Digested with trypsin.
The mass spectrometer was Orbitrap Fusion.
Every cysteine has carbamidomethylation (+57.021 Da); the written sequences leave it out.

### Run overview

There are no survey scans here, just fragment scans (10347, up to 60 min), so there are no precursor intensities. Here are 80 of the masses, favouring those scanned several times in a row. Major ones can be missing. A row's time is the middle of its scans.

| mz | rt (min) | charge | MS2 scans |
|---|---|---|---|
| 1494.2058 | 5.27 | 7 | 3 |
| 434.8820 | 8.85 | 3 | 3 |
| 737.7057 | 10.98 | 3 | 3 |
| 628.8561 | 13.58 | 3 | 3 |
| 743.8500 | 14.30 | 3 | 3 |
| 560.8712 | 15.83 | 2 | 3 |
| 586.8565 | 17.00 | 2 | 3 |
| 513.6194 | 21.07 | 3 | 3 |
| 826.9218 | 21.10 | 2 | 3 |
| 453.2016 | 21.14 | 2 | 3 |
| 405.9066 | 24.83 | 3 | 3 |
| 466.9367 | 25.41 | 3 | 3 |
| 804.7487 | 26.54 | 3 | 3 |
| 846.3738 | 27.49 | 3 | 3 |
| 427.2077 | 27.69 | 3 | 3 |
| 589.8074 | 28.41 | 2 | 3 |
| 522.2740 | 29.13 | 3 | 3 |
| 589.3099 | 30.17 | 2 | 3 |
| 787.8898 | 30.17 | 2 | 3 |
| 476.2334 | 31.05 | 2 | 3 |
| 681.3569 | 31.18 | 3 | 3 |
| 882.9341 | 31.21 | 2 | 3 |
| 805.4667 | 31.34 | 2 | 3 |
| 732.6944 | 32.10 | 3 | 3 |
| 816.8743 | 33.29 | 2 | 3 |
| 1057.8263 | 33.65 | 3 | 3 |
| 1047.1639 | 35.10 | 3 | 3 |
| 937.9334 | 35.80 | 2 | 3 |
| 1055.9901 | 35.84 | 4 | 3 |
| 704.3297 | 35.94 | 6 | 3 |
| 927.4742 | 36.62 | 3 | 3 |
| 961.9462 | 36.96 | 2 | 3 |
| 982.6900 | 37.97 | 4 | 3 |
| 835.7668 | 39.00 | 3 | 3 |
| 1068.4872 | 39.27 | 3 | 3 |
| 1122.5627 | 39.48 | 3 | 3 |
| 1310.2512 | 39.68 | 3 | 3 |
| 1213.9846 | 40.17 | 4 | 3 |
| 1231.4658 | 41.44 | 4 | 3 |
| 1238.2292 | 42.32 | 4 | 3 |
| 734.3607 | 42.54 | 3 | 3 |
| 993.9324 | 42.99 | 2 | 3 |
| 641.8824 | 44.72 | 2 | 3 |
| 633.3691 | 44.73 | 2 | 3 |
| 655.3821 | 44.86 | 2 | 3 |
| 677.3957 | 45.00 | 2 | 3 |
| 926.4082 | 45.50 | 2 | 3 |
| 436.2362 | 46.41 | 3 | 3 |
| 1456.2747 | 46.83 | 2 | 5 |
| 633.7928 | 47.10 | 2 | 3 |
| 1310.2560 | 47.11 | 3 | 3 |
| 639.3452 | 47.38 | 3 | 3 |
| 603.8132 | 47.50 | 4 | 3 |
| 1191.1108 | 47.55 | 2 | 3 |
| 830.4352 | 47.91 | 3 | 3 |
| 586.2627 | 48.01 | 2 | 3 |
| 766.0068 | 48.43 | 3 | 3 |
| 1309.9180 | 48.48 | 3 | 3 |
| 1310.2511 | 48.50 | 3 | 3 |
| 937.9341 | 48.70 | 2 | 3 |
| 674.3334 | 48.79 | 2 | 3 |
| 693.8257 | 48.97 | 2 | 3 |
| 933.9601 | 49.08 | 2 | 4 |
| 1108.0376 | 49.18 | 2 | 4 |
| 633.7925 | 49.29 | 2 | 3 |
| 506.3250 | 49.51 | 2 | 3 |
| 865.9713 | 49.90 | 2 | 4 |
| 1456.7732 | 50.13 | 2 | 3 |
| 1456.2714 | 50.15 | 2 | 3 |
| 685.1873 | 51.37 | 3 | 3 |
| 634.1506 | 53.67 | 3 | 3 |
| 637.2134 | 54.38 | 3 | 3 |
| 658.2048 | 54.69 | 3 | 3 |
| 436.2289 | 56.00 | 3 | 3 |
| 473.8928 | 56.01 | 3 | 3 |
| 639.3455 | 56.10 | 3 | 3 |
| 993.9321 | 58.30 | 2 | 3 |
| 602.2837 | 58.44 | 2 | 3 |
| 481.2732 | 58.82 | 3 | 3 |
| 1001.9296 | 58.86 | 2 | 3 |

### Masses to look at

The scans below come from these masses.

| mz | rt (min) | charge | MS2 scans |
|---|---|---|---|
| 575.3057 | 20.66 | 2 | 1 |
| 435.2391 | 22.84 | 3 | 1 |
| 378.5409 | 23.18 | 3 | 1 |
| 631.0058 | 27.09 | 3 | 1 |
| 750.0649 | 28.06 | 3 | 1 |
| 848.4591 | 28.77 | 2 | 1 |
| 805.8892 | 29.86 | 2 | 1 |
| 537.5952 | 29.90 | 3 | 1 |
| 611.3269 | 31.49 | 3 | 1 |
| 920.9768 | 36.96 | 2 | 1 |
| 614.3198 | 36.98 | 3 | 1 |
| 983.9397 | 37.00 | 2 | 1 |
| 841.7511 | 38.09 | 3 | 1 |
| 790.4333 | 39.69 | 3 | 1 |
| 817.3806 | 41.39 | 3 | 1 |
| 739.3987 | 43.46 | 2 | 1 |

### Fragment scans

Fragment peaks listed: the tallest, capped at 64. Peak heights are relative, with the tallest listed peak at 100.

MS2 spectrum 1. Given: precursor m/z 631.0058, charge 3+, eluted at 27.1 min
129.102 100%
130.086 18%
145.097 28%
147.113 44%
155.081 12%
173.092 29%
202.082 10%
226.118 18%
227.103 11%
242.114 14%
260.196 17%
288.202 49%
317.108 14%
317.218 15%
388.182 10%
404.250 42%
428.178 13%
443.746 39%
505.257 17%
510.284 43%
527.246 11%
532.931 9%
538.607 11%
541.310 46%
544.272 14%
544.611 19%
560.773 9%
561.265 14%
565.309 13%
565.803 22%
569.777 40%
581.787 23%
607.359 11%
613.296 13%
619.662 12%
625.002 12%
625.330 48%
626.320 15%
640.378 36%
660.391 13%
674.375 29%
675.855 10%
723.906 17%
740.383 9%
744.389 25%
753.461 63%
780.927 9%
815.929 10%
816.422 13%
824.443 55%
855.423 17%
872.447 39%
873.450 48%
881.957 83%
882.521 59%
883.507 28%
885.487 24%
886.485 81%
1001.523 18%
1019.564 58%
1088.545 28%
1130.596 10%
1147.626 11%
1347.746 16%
Assigned peaks: 129.102 y1-H2O, 130.086 y1-NH3, 147.113 y1, 202.082 internal-SN, 226.118 b2-H2O, 227.103 b2-NH3, 260.196 y2, 317.108 internal-DSN, 317.218 y3, 388.182 internal-SNVS, 404.250 y4, 428.178 b4-NH3, 505.257 b9^2, 510.284 y9^2, 527.246 b5-NH3, 541.310 y5, 544.272 b5, 560.773 b10-H2O^2, 561.265 b10-NH3^2, 565.309 y10-H2O^2, 565.803 y10-NH3^2, 569.777 b10^2, 613.296 b6-H2O, 625.002 precursor-H2O^3, 625.330 precursor-NH3^3, 626.320 b11^2, 640.378 y6, 674.375 y12^2, 675.855 b12^2, 723.906 y13^2, 744.389 b7, 753.461 y7, 780.927 y14^2, 815.929 y15-NH3^2, 824.443 y15^2, 855.423 b8-NH3, 872.447 b8, 873.450 y16-NH3^2, 881.957 y16^2, 1019.564 y9, 1130.596 y10-NH3, 1147.626 y10, 1347.746 y12
Call: KDSNVSIQHEIVHSGLK
Estimated probability: 99%

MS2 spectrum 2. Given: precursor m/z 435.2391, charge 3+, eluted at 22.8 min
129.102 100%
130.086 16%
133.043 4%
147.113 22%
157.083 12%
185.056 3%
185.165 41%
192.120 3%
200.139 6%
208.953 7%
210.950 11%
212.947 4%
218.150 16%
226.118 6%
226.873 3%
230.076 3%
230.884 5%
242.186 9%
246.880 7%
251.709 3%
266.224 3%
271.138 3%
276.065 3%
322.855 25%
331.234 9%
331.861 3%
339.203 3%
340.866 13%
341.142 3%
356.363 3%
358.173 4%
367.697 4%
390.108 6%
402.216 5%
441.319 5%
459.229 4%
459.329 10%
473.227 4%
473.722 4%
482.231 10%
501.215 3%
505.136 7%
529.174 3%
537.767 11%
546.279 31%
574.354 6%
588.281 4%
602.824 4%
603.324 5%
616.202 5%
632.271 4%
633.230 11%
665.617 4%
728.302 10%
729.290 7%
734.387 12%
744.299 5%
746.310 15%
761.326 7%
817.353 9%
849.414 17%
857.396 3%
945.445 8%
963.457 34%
Assigned peaks: 129.102 y1-H2O, 130.086 y1-NH3, 133.043 immonium C(cam), 147.113 y1, 185.165 a2, 200.139 y2-H2O, 218.150 y2, 230.076 internal-ND, 242.186 internal-LK, 276.065 internal-DC, 331.234 y3, 358.173 internal-KND, 367.697 y6^2, 390.108 internal-NDC, 402.216 y10^3, 441.319 y4-H2O, 459.329 y4, 473.227 y8-H2O^2, 473.722 y8-NH3^2, 482.231 y8^2, 505.136 internal-NDCD, 537.767 y9-NH3^2, 546.279 y9^2, 574.354 y5, 602.824 y10^2, 603.324 y10^2 M+1, 734.387 y6, 849.414 y7, 945.445 y8-H2O, 963.457 y8
Call: VLKNDCDKLAK
Estimated probability: 99%

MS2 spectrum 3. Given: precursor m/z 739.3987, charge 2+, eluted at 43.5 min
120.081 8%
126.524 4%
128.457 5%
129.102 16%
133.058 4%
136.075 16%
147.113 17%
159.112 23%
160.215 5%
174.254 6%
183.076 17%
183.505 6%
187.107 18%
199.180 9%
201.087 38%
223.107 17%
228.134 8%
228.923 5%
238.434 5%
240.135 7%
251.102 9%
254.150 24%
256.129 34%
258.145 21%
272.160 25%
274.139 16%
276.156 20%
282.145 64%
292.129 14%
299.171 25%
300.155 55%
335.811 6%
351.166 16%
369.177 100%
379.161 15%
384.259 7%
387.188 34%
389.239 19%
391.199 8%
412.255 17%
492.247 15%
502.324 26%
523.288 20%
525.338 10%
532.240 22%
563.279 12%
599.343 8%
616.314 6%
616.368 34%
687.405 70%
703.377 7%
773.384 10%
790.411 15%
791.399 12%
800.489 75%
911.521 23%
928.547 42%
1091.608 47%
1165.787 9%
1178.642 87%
Assigned peaks: 129.102 y1-H2O, 136.075 immonium Y, 147.113 y1, 159.112 internal-SV-CO, 183.076 b2-H2O, 187.107 internal-SV, 201.087 b2, 223.107 internal-SY-CO, 228.134 internal-NL, 251.102 internal-SY, 256.129 internal-SVS-H2O, 258.145 y2-H2O, 272.160 a3, 274.139 internal-SVS, 276.156 y2, 282.145 b3-H2O, 292.129 internal-YQ, 299.171 internal-IAN, 300.155 b3, 369.177 b4-H2O, 379.161 internal-SYQ, 387.188 b4, 389.239 y3, 412.255 internal-IANL, 492.247 internal-SYQI, 502.324 y4, 532.240 b5-H2O, 599.343 y5-NH3, 616.368 y5, 687.405 y6, 773.384 b7-H2O, 791.399 b7, 800.489 y7, 911.521 y8-NH3, 928.547 y8, 1091.608 y9, 1178.642 y10
Call: (+42.01)-ASVSYQIANLLEK
Estimated probability: 99%

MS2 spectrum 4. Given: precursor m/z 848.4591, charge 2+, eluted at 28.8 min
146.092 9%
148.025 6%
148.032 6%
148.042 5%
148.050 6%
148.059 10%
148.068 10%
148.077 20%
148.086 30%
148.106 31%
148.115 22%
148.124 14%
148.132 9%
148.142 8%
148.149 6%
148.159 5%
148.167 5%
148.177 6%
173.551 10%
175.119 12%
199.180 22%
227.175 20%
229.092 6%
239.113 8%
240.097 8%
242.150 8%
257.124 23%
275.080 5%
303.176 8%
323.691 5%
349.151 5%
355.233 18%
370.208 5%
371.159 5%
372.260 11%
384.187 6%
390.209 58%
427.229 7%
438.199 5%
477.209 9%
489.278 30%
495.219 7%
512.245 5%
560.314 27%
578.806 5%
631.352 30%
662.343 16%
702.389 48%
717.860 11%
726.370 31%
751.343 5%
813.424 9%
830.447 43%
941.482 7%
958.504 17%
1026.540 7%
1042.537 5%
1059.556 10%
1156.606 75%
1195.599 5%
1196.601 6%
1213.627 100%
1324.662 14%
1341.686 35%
Assigned peaks: 175.119 y1, 199.180 a2, 227.175 b2, 242.150 internal-LQ, 257.124 internal-QQ, 303.176 y2, 355.233 b3, 370.208 internal-LQQ, 384.187 internal-QGPT, 390.209 y3, 427.229 internal-LQQG, 489.278 y4, 560.314 y5, 578.806 y11^2, 631.352 y6, 662.343 y13-H2O^2, 702.389 y7, 726.370 y14-H2O^2, 813.424 y8-NH3, 830.447 y8, 941.482 y9-NH3, 958.504 y9, 1059.556 y10, 1156.606 y11, 1196.601 y12-NH3, 1213.627 y12, 1324.662 y13-NH3, 1341.686 y13
Call: LLQQGPTQQAAAVSQR
Estimated probability: 99%

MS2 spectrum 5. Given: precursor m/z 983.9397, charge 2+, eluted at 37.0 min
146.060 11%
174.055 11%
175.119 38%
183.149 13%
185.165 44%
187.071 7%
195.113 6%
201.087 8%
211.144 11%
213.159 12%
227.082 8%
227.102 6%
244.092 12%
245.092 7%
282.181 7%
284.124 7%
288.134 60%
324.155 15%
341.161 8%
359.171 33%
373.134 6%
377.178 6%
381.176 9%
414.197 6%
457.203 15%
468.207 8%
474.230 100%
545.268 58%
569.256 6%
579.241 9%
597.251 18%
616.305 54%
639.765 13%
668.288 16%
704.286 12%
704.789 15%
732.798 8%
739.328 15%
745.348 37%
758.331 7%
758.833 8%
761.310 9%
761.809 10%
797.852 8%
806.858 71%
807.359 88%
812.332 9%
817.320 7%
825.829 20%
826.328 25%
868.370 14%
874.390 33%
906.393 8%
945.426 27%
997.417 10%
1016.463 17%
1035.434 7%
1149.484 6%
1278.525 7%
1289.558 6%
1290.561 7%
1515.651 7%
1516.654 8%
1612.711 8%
Assigned peaks: 175.119 y1, 187.071 internal-EG, 195.113 internal-PP, 201.087 internal-EA, 227.102 internal-PE, 284.124 internal-PEG, 324.155 internal-PPE, 359.171 y3-H2O, 377.178 y3, 381.176 internal-PPEG, 457.203 y4-NH3, 468.207 internal-PPEGS, 474.230 y4, 545.268 y5, 597.251 internal-PPEGSE, 616.305 y6, 745.348 y7, 758.331 y15^2, 758.833 y15^2 M+1, 797.852 y16-H2O^2, 806.858 y16^2, 807.359 y16^2 M+1, 874.390 y8, 945.426 y9, 1016.463 y10, 1289.558 y13, 1290.561 y13 M+1, 1515.651 y15, 1516.654 y15 M+1, 1612.711 y16
Call: PWAPPEGSEAAEEAAPSDR
Estimated probability: 99%

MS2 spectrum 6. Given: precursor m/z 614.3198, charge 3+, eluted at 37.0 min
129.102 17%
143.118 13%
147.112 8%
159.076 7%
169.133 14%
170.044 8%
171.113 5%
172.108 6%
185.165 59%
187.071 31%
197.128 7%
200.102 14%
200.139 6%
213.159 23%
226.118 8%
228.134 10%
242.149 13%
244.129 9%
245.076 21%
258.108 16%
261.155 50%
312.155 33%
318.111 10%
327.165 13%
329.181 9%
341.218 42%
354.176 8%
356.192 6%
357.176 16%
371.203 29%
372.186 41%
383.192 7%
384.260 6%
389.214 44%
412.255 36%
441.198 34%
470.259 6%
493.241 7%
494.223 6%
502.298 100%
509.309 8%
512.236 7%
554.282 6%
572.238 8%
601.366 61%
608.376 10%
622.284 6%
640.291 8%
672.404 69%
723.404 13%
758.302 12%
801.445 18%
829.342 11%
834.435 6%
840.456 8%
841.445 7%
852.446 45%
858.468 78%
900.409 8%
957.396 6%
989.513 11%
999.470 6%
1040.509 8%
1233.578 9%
Assigned peaks: 129.102 y1-H2O, 143.118 internal-AV-CO, 147.112 y1, 159.076 internal-GE-CO, 169.133 internal-PV-CO, 171.113 internal-AV, 172.108 internal-QA-CO, 185.165 a2, 187.071 internal-GE, 197.128 internal-PV, 200.102 internal-QA, 200.139 internal-VQ-CO, 213.159 b2, 228.134 internal-VQ, 242.149 internal-IQ, 244.129 y2-NH3, 245.076 internal-DE, 258.108 internal-GEA, 261.155 y2, 312.155 internal-PVD, 318.111 internal-EMG, 341.218 b3, 356.192 internal-IQN, 357.176 internal-GEAV, 371.203 y3-H2O, 372.186 y3-NH3, 383.192 internal-APVD, 384.260 a4, 389.214 y3, 412.255 b4, 441.198 internal-PVDE, 502.298 y4, 509.309 b5, 572.238 internal-PVDEM, 601.366 y5, 608.376 b6, 672.404 y6, 723.404 b7, 801.445 y7, 834.435 b8-H2O, 840.456 y8-H2O, 841.445 y8-NH3, 852.446 b8, 858.468 y8, 989.513 y9, 1040.509 b10, 1233.578 y11
Call: LVQAPVDEMGEAVIQNK
Estimated probability: 99%

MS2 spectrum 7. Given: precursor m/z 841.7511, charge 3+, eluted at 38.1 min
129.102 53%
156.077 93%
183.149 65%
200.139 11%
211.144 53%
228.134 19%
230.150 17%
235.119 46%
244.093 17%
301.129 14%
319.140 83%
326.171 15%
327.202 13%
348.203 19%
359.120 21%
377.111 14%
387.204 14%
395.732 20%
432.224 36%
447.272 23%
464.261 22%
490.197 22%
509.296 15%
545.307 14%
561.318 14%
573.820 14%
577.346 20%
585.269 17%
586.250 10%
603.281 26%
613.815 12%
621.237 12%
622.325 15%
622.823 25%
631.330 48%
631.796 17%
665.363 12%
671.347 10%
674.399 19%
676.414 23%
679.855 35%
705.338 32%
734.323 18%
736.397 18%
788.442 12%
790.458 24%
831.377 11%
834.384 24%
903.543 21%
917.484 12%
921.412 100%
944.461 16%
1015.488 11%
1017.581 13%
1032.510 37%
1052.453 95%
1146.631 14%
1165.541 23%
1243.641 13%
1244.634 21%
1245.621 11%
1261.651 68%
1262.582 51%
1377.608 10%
Assigned peaks: 156.077 y1, 183.149 internal-PL-CO, 200.139 internal-NL-CO, 211.144 internal-PL, 228.134 internal-NL, 230.150 b2, 235.119 internal-PH, 244.093 internal-NE, 301.129 y2-H2O, 319.140 y2, 326.171 internal-DPL, 327.202 b3, 348.203 internal-PHL, 359.120 internal-NED, 377.111 internal-SEC, 387.204 internal-CLL, 395.732 b7^2, 432.224 y3, 447.272 internal-PHLV, 464.261 b4, 490.197 internal-SECL, 509.296 b9^2, 545.307 y4, 561.318 internal-PHLVN, 573.820 b10^2, 577.346 b5, 622.325 b11-H2O^2, 622.823 b11-NH3^2, 631.330 b11^2, 631.796 y10^2, 671.347 b12-NH3^2, 674.399 internal-PHLVNL, 676.414 b6, 679.855 b12^2, 705.338 y5, 736.397 b13^2, 790.458 b7, 834.384 y6, 903.543 b8, 921.412 y7, 1017.581 b9, 1052.453 y8, 1146.631 b10, 1165.541 y9, 1243.641 b11-H2O, 1244.634 b11-NH3, 1261.651 b11, 1262.582 y10, 1377.608 y11
Call: KTPHLVNLNEDPLMSECLLYH
Estimated probability: 99%

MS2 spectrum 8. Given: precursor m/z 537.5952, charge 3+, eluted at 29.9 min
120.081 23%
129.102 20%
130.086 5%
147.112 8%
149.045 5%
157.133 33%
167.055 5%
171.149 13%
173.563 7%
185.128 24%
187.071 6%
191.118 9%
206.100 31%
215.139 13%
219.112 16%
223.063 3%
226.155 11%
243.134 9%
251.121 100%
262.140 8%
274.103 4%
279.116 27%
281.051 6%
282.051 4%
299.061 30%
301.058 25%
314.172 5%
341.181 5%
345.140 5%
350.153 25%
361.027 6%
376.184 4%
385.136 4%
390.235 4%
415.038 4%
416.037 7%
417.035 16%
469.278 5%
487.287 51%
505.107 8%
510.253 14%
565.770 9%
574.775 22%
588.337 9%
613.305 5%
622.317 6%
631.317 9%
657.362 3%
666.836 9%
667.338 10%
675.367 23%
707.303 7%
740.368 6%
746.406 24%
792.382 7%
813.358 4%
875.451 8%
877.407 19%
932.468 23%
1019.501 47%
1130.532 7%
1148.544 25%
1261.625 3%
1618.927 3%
Assigned peaks: 120.081 immonium F, 129.102 y1-H2O, 130.086 y1-NH3, 147.112 y1, 157.133 internal-AL-CO, 185.128 internal-AL, 187.071 internal-GE, 191.118 internal-FA-CO, 215.139 internal-LE-CO, 219.112 internal-FA, 226.155 internal-PK, 243.134 internal-LE, 251.121 a2, 262.140 y2, 274.103 internal-ESG, 279.116 b2, 314.172 internal-ALE, 341.181 internal-PKD, 345.140 internal-SGEA, 350.153 b3, 390.235 y3, 469.278 y4-H2O, 487.287 y4, 510.253 y10^2, 565.770 y11-H2O^2, 574.775 y11^2, 588.337 y5, 622.317 y12-H2O^2, 631.317 y12^2, 657.362 y6-H2O, 666.836 y13^2, 667.338 y13^2 M+1, 675.367 y6, 740.368 y14^2, 746.406 y7, 875.451 y8, 932.468 y9, 1019.501 y10, 1130.532 y11-H2O, 1148.544 y11, 1261.625 y12
Call: MFALESGEASTPKDK
Estimated probability: 99%

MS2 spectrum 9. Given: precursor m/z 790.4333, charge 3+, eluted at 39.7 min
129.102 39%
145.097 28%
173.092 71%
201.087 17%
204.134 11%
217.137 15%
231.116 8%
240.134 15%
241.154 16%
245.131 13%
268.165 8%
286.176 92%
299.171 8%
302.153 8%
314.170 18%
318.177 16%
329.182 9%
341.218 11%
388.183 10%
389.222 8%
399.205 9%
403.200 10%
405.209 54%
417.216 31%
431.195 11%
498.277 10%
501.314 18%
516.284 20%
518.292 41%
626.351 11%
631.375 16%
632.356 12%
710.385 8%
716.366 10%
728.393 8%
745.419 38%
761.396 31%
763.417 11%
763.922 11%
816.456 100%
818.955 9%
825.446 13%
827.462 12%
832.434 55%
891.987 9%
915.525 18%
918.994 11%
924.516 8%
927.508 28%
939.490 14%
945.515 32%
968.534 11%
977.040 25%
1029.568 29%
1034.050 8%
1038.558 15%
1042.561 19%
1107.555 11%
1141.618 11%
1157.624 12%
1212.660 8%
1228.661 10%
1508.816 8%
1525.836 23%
Assigned peaks: 129.102 y1-H2O, 145.097 a2, 173.092 b2, 201.087 internal-AE, 204.134 y2, 217.137 internal-LM-CO, 231.116 internal-MV, 245.131 internal-LM, 268.165 b3-H2O, 286.176 b3, 299.171 internal-ANI, 302.153 internal-MVA, 318.177 y3, 329.182 internal-AEK, 341.218 internal-NIL, 388.183 y4-NH3, 389.222 a4, 399.205 b4-H2O, 405.209 y4, 417.216 b4, 431.195 internal-MVAE, 498.277 b5-H2O, 516.284 b5, 518.292 y5, 631.375 y6, 716.366 b7, 728.393 y7-NH3, 745.419 y7, 763.417 y15^2, 763.922 y15^2 M+1, 816.456 y8, 818.955 y16-NH3^2, 827.462 y16^2, 891.987 y17^2, 915.525 y9, 918.994 y18-NH3^2, 927.508 y18^2, 968.534 y19-NH3^2, 977.040 y19^2, 1029.568 y10, 1034.050 y20-NH3^2, 1042.561 y20^2, 1141.618 b11, 1157.624 y11, 1212.660 b12, 1228.661 y12, 1508.816 y15-NH3, 1525.836 y15
Call: TALMVAEKPSLAQNVANILSNGK
Estimated probability: 99%

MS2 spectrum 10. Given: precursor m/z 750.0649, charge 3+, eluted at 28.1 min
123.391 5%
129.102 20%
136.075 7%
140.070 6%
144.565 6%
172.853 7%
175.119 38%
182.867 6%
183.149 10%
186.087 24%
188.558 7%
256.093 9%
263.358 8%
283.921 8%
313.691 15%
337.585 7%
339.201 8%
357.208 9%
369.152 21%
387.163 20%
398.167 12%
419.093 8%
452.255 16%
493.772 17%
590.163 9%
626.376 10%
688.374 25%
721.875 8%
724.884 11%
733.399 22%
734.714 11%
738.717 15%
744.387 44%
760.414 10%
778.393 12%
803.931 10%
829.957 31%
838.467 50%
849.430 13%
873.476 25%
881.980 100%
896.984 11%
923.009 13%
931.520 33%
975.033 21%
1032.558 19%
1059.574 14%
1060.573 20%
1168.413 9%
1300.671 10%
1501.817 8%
Assigned peaks: 175.119 y1, 186.087 b2, 313.691 y5^2, 357.208 y6^2, 369.152 b4-H2O, 387.163 b4, 493.772 y9^2, 626.376 y5, 688.374 y19^3, 724.884 y13-NH3^2, 733.399 y13^2, 744.387 precursor-NH3^3, 829.957 y15-NH3^2, 838.467 y15^2, 873.476 y16-NH3^2, 881.980 y16^2, 923.009 y17-NH3^2, 931.520 y17^2, 975.033 y18^2
Call: ANNSVSPIPRPESSVSPPTRR
Estimated probability: 99%

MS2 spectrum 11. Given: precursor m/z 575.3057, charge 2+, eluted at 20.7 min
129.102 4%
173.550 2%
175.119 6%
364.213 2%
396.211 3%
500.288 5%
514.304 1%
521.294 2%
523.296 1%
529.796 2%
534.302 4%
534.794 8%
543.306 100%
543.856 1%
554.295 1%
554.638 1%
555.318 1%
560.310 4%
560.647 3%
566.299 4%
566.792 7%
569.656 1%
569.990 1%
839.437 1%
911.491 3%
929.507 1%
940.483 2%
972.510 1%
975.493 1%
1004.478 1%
Assigned peaks: 175.119 y1, 364.213 y6-CH4SO^2, 396.211 y6^2, 543.306 b5, 566.299 precursor-H2O^2, 566.792 precursor-NH3^2, 911.491 b8-CH4SO, 975.493 b8, 1004.478 y8-NH3
Call: KTEALRM(+15.99)ER
Estimated probability: 45%
Other candidates: KTEAIRM(+15.99)ER (prob. 45%); something else (prob. 10%)

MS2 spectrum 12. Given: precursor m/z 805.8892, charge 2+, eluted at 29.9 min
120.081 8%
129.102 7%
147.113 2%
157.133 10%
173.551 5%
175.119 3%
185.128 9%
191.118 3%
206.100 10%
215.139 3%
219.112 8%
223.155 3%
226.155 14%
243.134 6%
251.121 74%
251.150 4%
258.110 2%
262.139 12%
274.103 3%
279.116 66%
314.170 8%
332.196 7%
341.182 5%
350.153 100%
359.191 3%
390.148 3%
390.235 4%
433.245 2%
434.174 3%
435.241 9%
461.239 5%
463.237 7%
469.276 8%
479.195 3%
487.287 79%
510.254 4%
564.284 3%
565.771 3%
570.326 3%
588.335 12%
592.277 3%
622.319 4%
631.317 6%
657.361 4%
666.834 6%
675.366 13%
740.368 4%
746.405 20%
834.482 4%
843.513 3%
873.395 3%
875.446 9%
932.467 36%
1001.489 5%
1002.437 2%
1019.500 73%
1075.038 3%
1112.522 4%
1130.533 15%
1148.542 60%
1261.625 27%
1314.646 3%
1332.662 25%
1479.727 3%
Same neutral mass as scan 8, in a different charge state and at about the same time. Recurring here: scan 8's y9, y10, y10^2, y11, y12, y12^2, y13^2 and y14^2.
Assigned peaks: 120.081 immonium F, 129.102 y1-H2O, 147.113 y1, 157.133 internal-AL-CO, 185.128 internal-AL, 191.118 internal-FA-CO, 215.139 internal-LE-CO, 219.112 internal-FA, 226.155 internal-PK, 243.134 internal-LE, 251.121 a2, 258.110 internal-GEA, 262.139 y2, 274.103 internal-ESG, 279.116 b2, 314.170 internal-ALE, 332.196 internal-FAL, 341.182 internal-PKD, 350.153 b3, 390.235 y3, 435.241 a4, 461.239 internal-FALE, 463.237 b4, 469.276 y4-H2O, 487.287 y4, 510.254 y10^2, 564.284 a5, 565.771 y11-H2O^2, 570.326 y5-H2O, 588.335 y5, 592.277 b5, 631.317 y12^2, 657.361 y6-H2O, 666.834 y13^2, 675.366 y6, 740.368 y14^2, 746.405 y7, 875.446 y8, 932.467 y9, 1001.489 y10-H2O, 1019.500 y10, 1130.533 y11-H2O, 1148.542 y11, 1261.625 y12, 1314.646 y13-H2O, 1332.662 y13, 1479.727 y14
Call: MFALESGEASTPKDK
Estimated probability: 99%

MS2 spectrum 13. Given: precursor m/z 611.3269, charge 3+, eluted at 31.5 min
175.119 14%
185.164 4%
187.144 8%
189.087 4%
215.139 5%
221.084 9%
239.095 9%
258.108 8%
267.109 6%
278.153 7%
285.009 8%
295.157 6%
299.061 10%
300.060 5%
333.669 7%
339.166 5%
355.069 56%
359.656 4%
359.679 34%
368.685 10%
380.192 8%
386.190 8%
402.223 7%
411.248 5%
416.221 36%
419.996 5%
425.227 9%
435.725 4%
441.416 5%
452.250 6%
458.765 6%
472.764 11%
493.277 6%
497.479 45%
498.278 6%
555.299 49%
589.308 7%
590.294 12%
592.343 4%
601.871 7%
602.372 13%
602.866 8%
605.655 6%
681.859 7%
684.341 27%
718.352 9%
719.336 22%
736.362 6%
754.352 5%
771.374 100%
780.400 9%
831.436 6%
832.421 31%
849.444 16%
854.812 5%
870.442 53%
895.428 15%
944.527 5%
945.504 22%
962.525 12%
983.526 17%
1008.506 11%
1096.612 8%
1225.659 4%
Assigned peaks: 175.119 y1, 258.108 b2, 267.109 internal-HE, 278.153 y5^2, 295.157 b5-H2O^2, 333.669 y6-H2O^2, 339.166 b3-H2O, 359.679 b6-H2O^2, 368.685 b6^2, 380.192 internal-IHE, 386.190 y7^2, 411.248 y3, 416.221 b7-H2O^2, 425.227 b7^2, 435.725 y8^2, 452.250 b4-H2O, 472.764 b8-H2O^2, 493.277 internal-IHEL, 498.278 y4, 555.299 y5, 589.308 b5-H2O, 590.294 b5-NH3, 605.655 precursor-NH3^3, 681.859 y12^2, 684.341 y6, 718.352 b6-H2O, 719.336 b6-NH3, 736.362 b6, 754.352 y7-NH3, 771.374 y7, 831.436 b7-H2O, 832.421 b7-NH3, 849.444 b7, 870.442 y8, 944.527 b8-H2O, 945.504 b8-NH3, 962.525 b8, 983.526 y9, 1096.612 y10, 1225.659 y11
Call: QEVIHELIVSEGSHVR
Estimated probability: 99%

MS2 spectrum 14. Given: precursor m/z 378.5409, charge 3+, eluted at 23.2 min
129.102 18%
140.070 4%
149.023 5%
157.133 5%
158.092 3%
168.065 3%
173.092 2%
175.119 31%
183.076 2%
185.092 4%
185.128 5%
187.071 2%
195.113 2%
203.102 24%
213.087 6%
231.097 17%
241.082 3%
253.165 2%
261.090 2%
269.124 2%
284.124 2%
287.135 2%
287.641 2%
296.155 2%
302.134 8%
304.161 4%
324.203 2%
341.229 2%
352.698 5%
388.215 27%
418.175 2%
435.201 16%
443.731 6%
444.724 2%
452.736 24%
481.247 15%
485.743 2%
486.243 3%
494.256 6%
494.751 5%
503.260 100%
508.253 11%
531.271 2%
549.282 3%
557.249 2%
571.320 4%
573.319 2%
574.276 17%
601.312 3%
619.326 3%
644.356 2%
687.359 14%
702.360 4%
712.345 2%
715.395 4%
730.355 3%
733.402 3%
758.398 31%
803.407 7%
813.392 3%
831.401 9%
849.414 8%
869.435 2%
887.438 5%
Assigned peaks: 157.133 internal-AL-CO, 158.092 y1-NH3, 175.119 y1, 185.128 internal-AL, 203.102 internal-TE-CO, 213.087 internal-TE-H2O, 231.097 internal-TE, 261.090 internal-ME, 284.124 internal-TEA-H2O, 287.135 y2-NH3, 287.641 y4-NH3^2, 296.155 y4^2, 302.134 internal-TEA, 304.161 y2, 341.229 internal-ALR, 352.698 y5^2, 388.215 y6^2, 418.175 y3-NH3, 435.201 y3, 443.731 y7-H2O^2, 452.736 y7^2, 494.256 y8-H2O^2, 494.751 y8-NH3^2, 503.260 y8^2, 574.276 y4-NH3, 687.359 y5-NH3, 758.398 y6-NH3, 887.438 y7-NH3
Call: KTEALRMER
Estimated probability: 50%
Other candidates: KTEAIRMER (prob. 50%)

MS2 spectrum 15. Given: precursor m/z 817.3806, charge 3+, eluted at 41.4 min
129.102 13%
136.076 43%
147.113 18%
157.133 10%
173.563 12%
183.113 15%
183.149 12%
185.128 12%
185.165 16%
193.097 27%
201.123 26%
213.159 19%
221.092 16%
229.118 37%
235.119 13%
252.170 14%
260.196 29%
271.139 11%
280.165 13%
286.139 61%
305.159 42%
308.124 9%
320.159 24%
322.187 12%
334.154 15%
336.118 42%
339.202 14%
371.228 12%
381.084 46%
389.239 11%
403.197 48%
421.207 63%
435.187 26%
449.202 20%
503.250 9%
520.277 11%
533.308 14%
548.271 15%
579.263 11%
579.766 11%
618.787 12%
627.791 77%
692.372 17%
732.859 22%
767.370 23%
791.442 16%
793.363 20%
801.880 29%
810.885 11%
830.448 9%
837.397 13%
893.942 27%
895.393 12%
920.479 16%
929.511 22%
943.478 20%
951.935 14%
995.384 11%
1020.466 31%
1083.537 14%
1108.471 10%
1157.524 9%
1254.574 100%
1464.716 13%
Assigned peaks: 129.102 y1-H2O, 136.076 immonium Y, 147.113 y1, 157.133 internal-LA-CO, 185.128 internal-LA, 185.165 internal-VL-CO, 193.097 internal-GY-CO, 201.123 a2, 213.159 internal-VL, 221.092 internal-GY, 229.118 b2, 235.119 internal-PH, 260.196 y2, 286.139 b3, 320.159 internal-GYV, 336.118 internal-DGY, 371.228 y3-H2O, 389.239 y3, 421.207 a4, 435.187 internal-DGYV, 449.202 b4, 520.277 a5, 548.271 b5, 579.263 y9^2, 579.766 y9^2 M+1, 618.787 y10-H2O^2, 627.791 y10^2, 732.859 y12^2, 767.370 y13-H3PO4^2, 810.885 y14-H3PO4^2, 895.393 y15^2, 951.935 y16^2, 1020.466 y8, 1157.524 y9, 1254.574 y10, 1464.716 y12
Call: LDGYVLASS(+79.97)PIPHSDWNEELK
Estimated probability: 98%

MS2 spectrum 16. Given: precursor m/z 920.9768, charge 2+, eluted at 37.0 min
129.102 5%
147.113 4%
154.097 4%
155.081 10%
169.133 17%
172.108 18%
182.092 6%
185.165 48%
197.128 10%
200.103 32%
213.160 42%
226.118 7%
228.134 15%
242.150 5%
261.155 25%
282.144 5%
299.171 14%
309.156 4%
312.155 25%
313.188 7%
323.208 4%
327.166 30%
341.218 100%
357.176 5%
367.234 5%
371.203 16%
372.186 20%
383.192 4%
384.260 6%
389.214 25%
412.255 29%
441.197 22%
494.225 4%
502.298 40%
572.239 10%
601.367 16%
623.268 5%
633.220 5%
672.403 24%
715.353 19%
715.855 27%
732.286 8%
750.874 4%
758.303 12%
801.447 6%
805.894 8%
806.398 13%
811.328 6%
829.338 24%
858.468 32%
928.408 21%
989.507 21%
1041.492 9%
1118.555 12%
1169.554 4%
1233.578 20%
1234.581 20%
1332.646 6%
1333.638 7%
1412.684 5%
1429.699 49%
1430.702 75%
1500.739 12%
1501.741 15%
Same neutral mass as scan 6, in a different charge state and at about the same time. The peaks in common include scan 6's y3, y4, y5, y6, y7, y8, y9 and y11.
Assigned peaks: 129.102 y1-H2O, 147.113 y1, 169.133 internal-PV-CO, 172.108 internal-QA-CO, 185.165 a2, 197.128 internal-PV, 200.103 internal-QA, 213.160 b2, 228.134 internal-VQ, 242.150 internal-IQ, 261.155 y2, 299.171 internal-VQA, 312.155 internal-PVD, 323.208 b3-H2O, 341.218 b3, 357.176 internal-GEAV, 371.203 y3-H2O, 372.186 y3-NH3, 383.192 internal-APVD, 384.260 a4, 389.214 y3, 412.255 b4, 441.197 internal-PVDE, 502.298 y4, 572.239 internal-PVDEM, 601.367 y5, 672.403 y6, 715.353 y13^2, 715.855 y13^2 M+1, 750.874 y14^2, 801.447 y7, 805.894 y15-H2O^2, 806.398 y15-H2O^2 M+1, 858.468 y8, 989.507 y9, 1118.555 y10, 1169.554 b11, 1233.578 y11, 1234.581 y11 M+1, 1332.646 y12, 1333.638 y12 M+1, 1412.684 y13-NH3, 1429.699 y13, 1430.702 y13 M+1, 1500.739 y14, 1501.741 y14 M+1
Call: LVQAPVDEMGEAVIQNK
Estimated probability: 99%

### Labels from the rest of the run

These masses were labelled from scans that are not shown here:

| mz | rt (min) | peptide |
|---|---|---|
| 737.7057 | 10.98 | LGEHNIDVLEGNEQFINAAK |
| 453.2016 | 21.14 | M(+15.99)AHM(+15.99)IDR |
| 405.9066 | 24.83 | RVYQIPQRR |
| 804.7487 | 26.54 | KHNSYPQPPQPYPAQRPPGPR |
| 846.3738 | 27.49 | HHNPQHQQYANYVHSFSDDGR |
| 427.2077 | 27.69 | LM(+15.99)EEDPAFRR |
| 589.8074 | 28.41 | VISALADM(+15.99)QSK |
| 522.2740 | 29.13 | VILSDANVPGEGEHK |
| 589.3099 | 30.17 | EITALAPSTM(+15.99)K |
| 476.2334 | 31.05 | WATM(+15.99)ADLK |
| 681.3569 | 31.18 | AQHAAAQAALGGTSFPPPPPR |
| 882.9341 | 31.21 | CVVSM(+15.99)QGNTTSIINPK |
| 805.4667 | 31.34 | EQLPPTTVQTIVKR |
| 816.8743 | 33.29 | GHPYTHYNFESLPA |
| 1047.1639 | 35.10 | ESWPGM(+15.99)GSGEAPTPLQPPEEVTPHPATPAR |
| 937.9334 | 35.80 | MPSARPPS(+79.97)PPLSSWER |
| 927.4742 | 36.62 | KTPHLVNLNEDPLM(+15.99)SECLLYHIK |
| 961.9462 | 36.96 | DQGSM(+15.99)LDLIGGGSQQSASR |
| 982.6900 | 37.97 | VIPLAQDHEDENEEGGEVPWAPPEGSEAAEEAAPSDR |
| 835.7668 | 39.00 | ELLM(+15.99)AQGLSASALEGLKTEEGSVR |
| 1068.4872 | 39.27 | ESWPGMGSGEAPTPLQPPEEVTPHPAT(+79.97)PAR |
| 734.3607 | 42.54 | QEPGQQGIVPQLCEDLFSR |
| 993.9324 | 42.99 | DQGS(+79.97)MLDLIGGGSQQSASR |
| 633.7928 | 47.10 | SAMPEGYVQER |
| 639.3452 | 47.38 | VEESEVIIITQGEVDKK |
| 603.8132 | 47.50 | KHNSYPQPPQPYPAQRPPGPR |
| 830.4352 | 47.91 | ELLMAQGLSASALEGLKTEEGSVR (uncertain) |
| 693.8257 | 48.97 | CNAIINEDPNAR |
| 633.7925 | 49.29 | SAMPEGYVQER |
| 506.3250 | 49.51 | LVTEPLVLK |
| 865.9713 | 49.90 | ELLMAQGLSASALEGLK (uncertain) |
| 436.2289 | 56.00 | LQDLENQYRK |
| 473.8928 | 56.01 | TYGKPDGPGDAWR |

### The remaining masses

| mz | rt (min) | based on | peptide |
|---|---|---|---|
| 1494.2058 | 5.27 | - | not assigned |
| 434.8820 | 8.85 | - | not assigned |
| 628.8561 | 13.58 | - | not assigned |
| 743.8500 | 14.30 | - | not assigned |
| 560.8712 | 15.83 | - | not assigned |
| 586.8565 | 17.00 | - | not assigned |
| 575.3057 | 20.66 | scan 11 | KTEALRM(+15.99)ER (I or L uncertain) |
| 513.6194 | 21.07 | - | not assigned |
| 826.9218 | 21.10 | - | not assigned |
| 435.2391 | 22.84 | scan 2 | VLKNDCDKLAK |
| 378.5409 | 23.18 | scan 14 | KTEALRMER (I or L uncertain) |
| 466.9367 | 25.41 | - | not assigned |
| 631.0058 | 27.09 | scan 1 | KDSNVSIQHEIVHSGLK |
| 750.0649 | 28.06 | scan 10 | ANNSVSPIPRPESSVSPPTRR |
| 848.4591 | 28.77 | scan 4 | LLQQGPTQQAAAVSQR |
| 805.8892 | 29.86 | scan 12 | MFALESGEASTPKDK |
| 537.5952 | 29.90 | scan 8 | MFALESGEASTPKDK |
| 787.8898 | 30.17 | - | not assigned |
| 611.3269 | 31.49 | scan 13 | QEVIHELIVSEGSHVR |
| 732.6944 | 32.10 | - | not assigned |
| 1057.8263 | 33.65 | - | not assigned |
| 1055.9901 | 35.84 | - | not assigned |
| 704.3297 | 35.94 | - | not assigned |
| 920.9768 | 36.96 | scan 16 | LVQAPVDEMGEAVIQNK |
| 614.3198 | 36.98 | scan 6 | LVQAPVDEMGEAVIQNK |
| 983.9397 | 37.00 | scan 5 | PWAPPEGSEAAEEAAPSDR |
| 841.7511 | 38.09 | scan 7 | KTPHLVNLNEDPLMSECLLYH |
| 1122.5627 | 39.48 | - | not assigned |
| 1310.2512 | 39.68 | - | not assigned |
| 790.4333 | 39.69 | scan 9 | TALMVAEKPSLAQNVANILSNGK |
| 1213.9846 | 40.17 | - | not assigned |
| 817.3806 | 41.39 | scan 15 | LDGYVLASS(+79.97)PIPHSDWNEELK |
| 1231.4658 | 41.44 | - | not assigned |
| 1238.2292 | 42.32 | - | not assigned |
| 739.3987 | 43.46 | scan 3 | (+42.01)-ASVSYQIANLLEK |
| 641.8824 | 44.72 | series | likely a PEG-type polymer or detergent, in a series 44.026 Da apart in neutral mass |
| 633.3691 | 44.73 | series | likely a PEG-type polymer or detergent, in a series 44.026 Da apart in neutral mass |
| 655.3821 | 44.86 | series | likely a PEG-type polymer or detergent, in a series 44.026 Da apart in neutral mass |
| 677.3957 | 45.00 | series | likely a PEG-type polymer or detergent, in a series 44.026 Da apart in neutral mass |
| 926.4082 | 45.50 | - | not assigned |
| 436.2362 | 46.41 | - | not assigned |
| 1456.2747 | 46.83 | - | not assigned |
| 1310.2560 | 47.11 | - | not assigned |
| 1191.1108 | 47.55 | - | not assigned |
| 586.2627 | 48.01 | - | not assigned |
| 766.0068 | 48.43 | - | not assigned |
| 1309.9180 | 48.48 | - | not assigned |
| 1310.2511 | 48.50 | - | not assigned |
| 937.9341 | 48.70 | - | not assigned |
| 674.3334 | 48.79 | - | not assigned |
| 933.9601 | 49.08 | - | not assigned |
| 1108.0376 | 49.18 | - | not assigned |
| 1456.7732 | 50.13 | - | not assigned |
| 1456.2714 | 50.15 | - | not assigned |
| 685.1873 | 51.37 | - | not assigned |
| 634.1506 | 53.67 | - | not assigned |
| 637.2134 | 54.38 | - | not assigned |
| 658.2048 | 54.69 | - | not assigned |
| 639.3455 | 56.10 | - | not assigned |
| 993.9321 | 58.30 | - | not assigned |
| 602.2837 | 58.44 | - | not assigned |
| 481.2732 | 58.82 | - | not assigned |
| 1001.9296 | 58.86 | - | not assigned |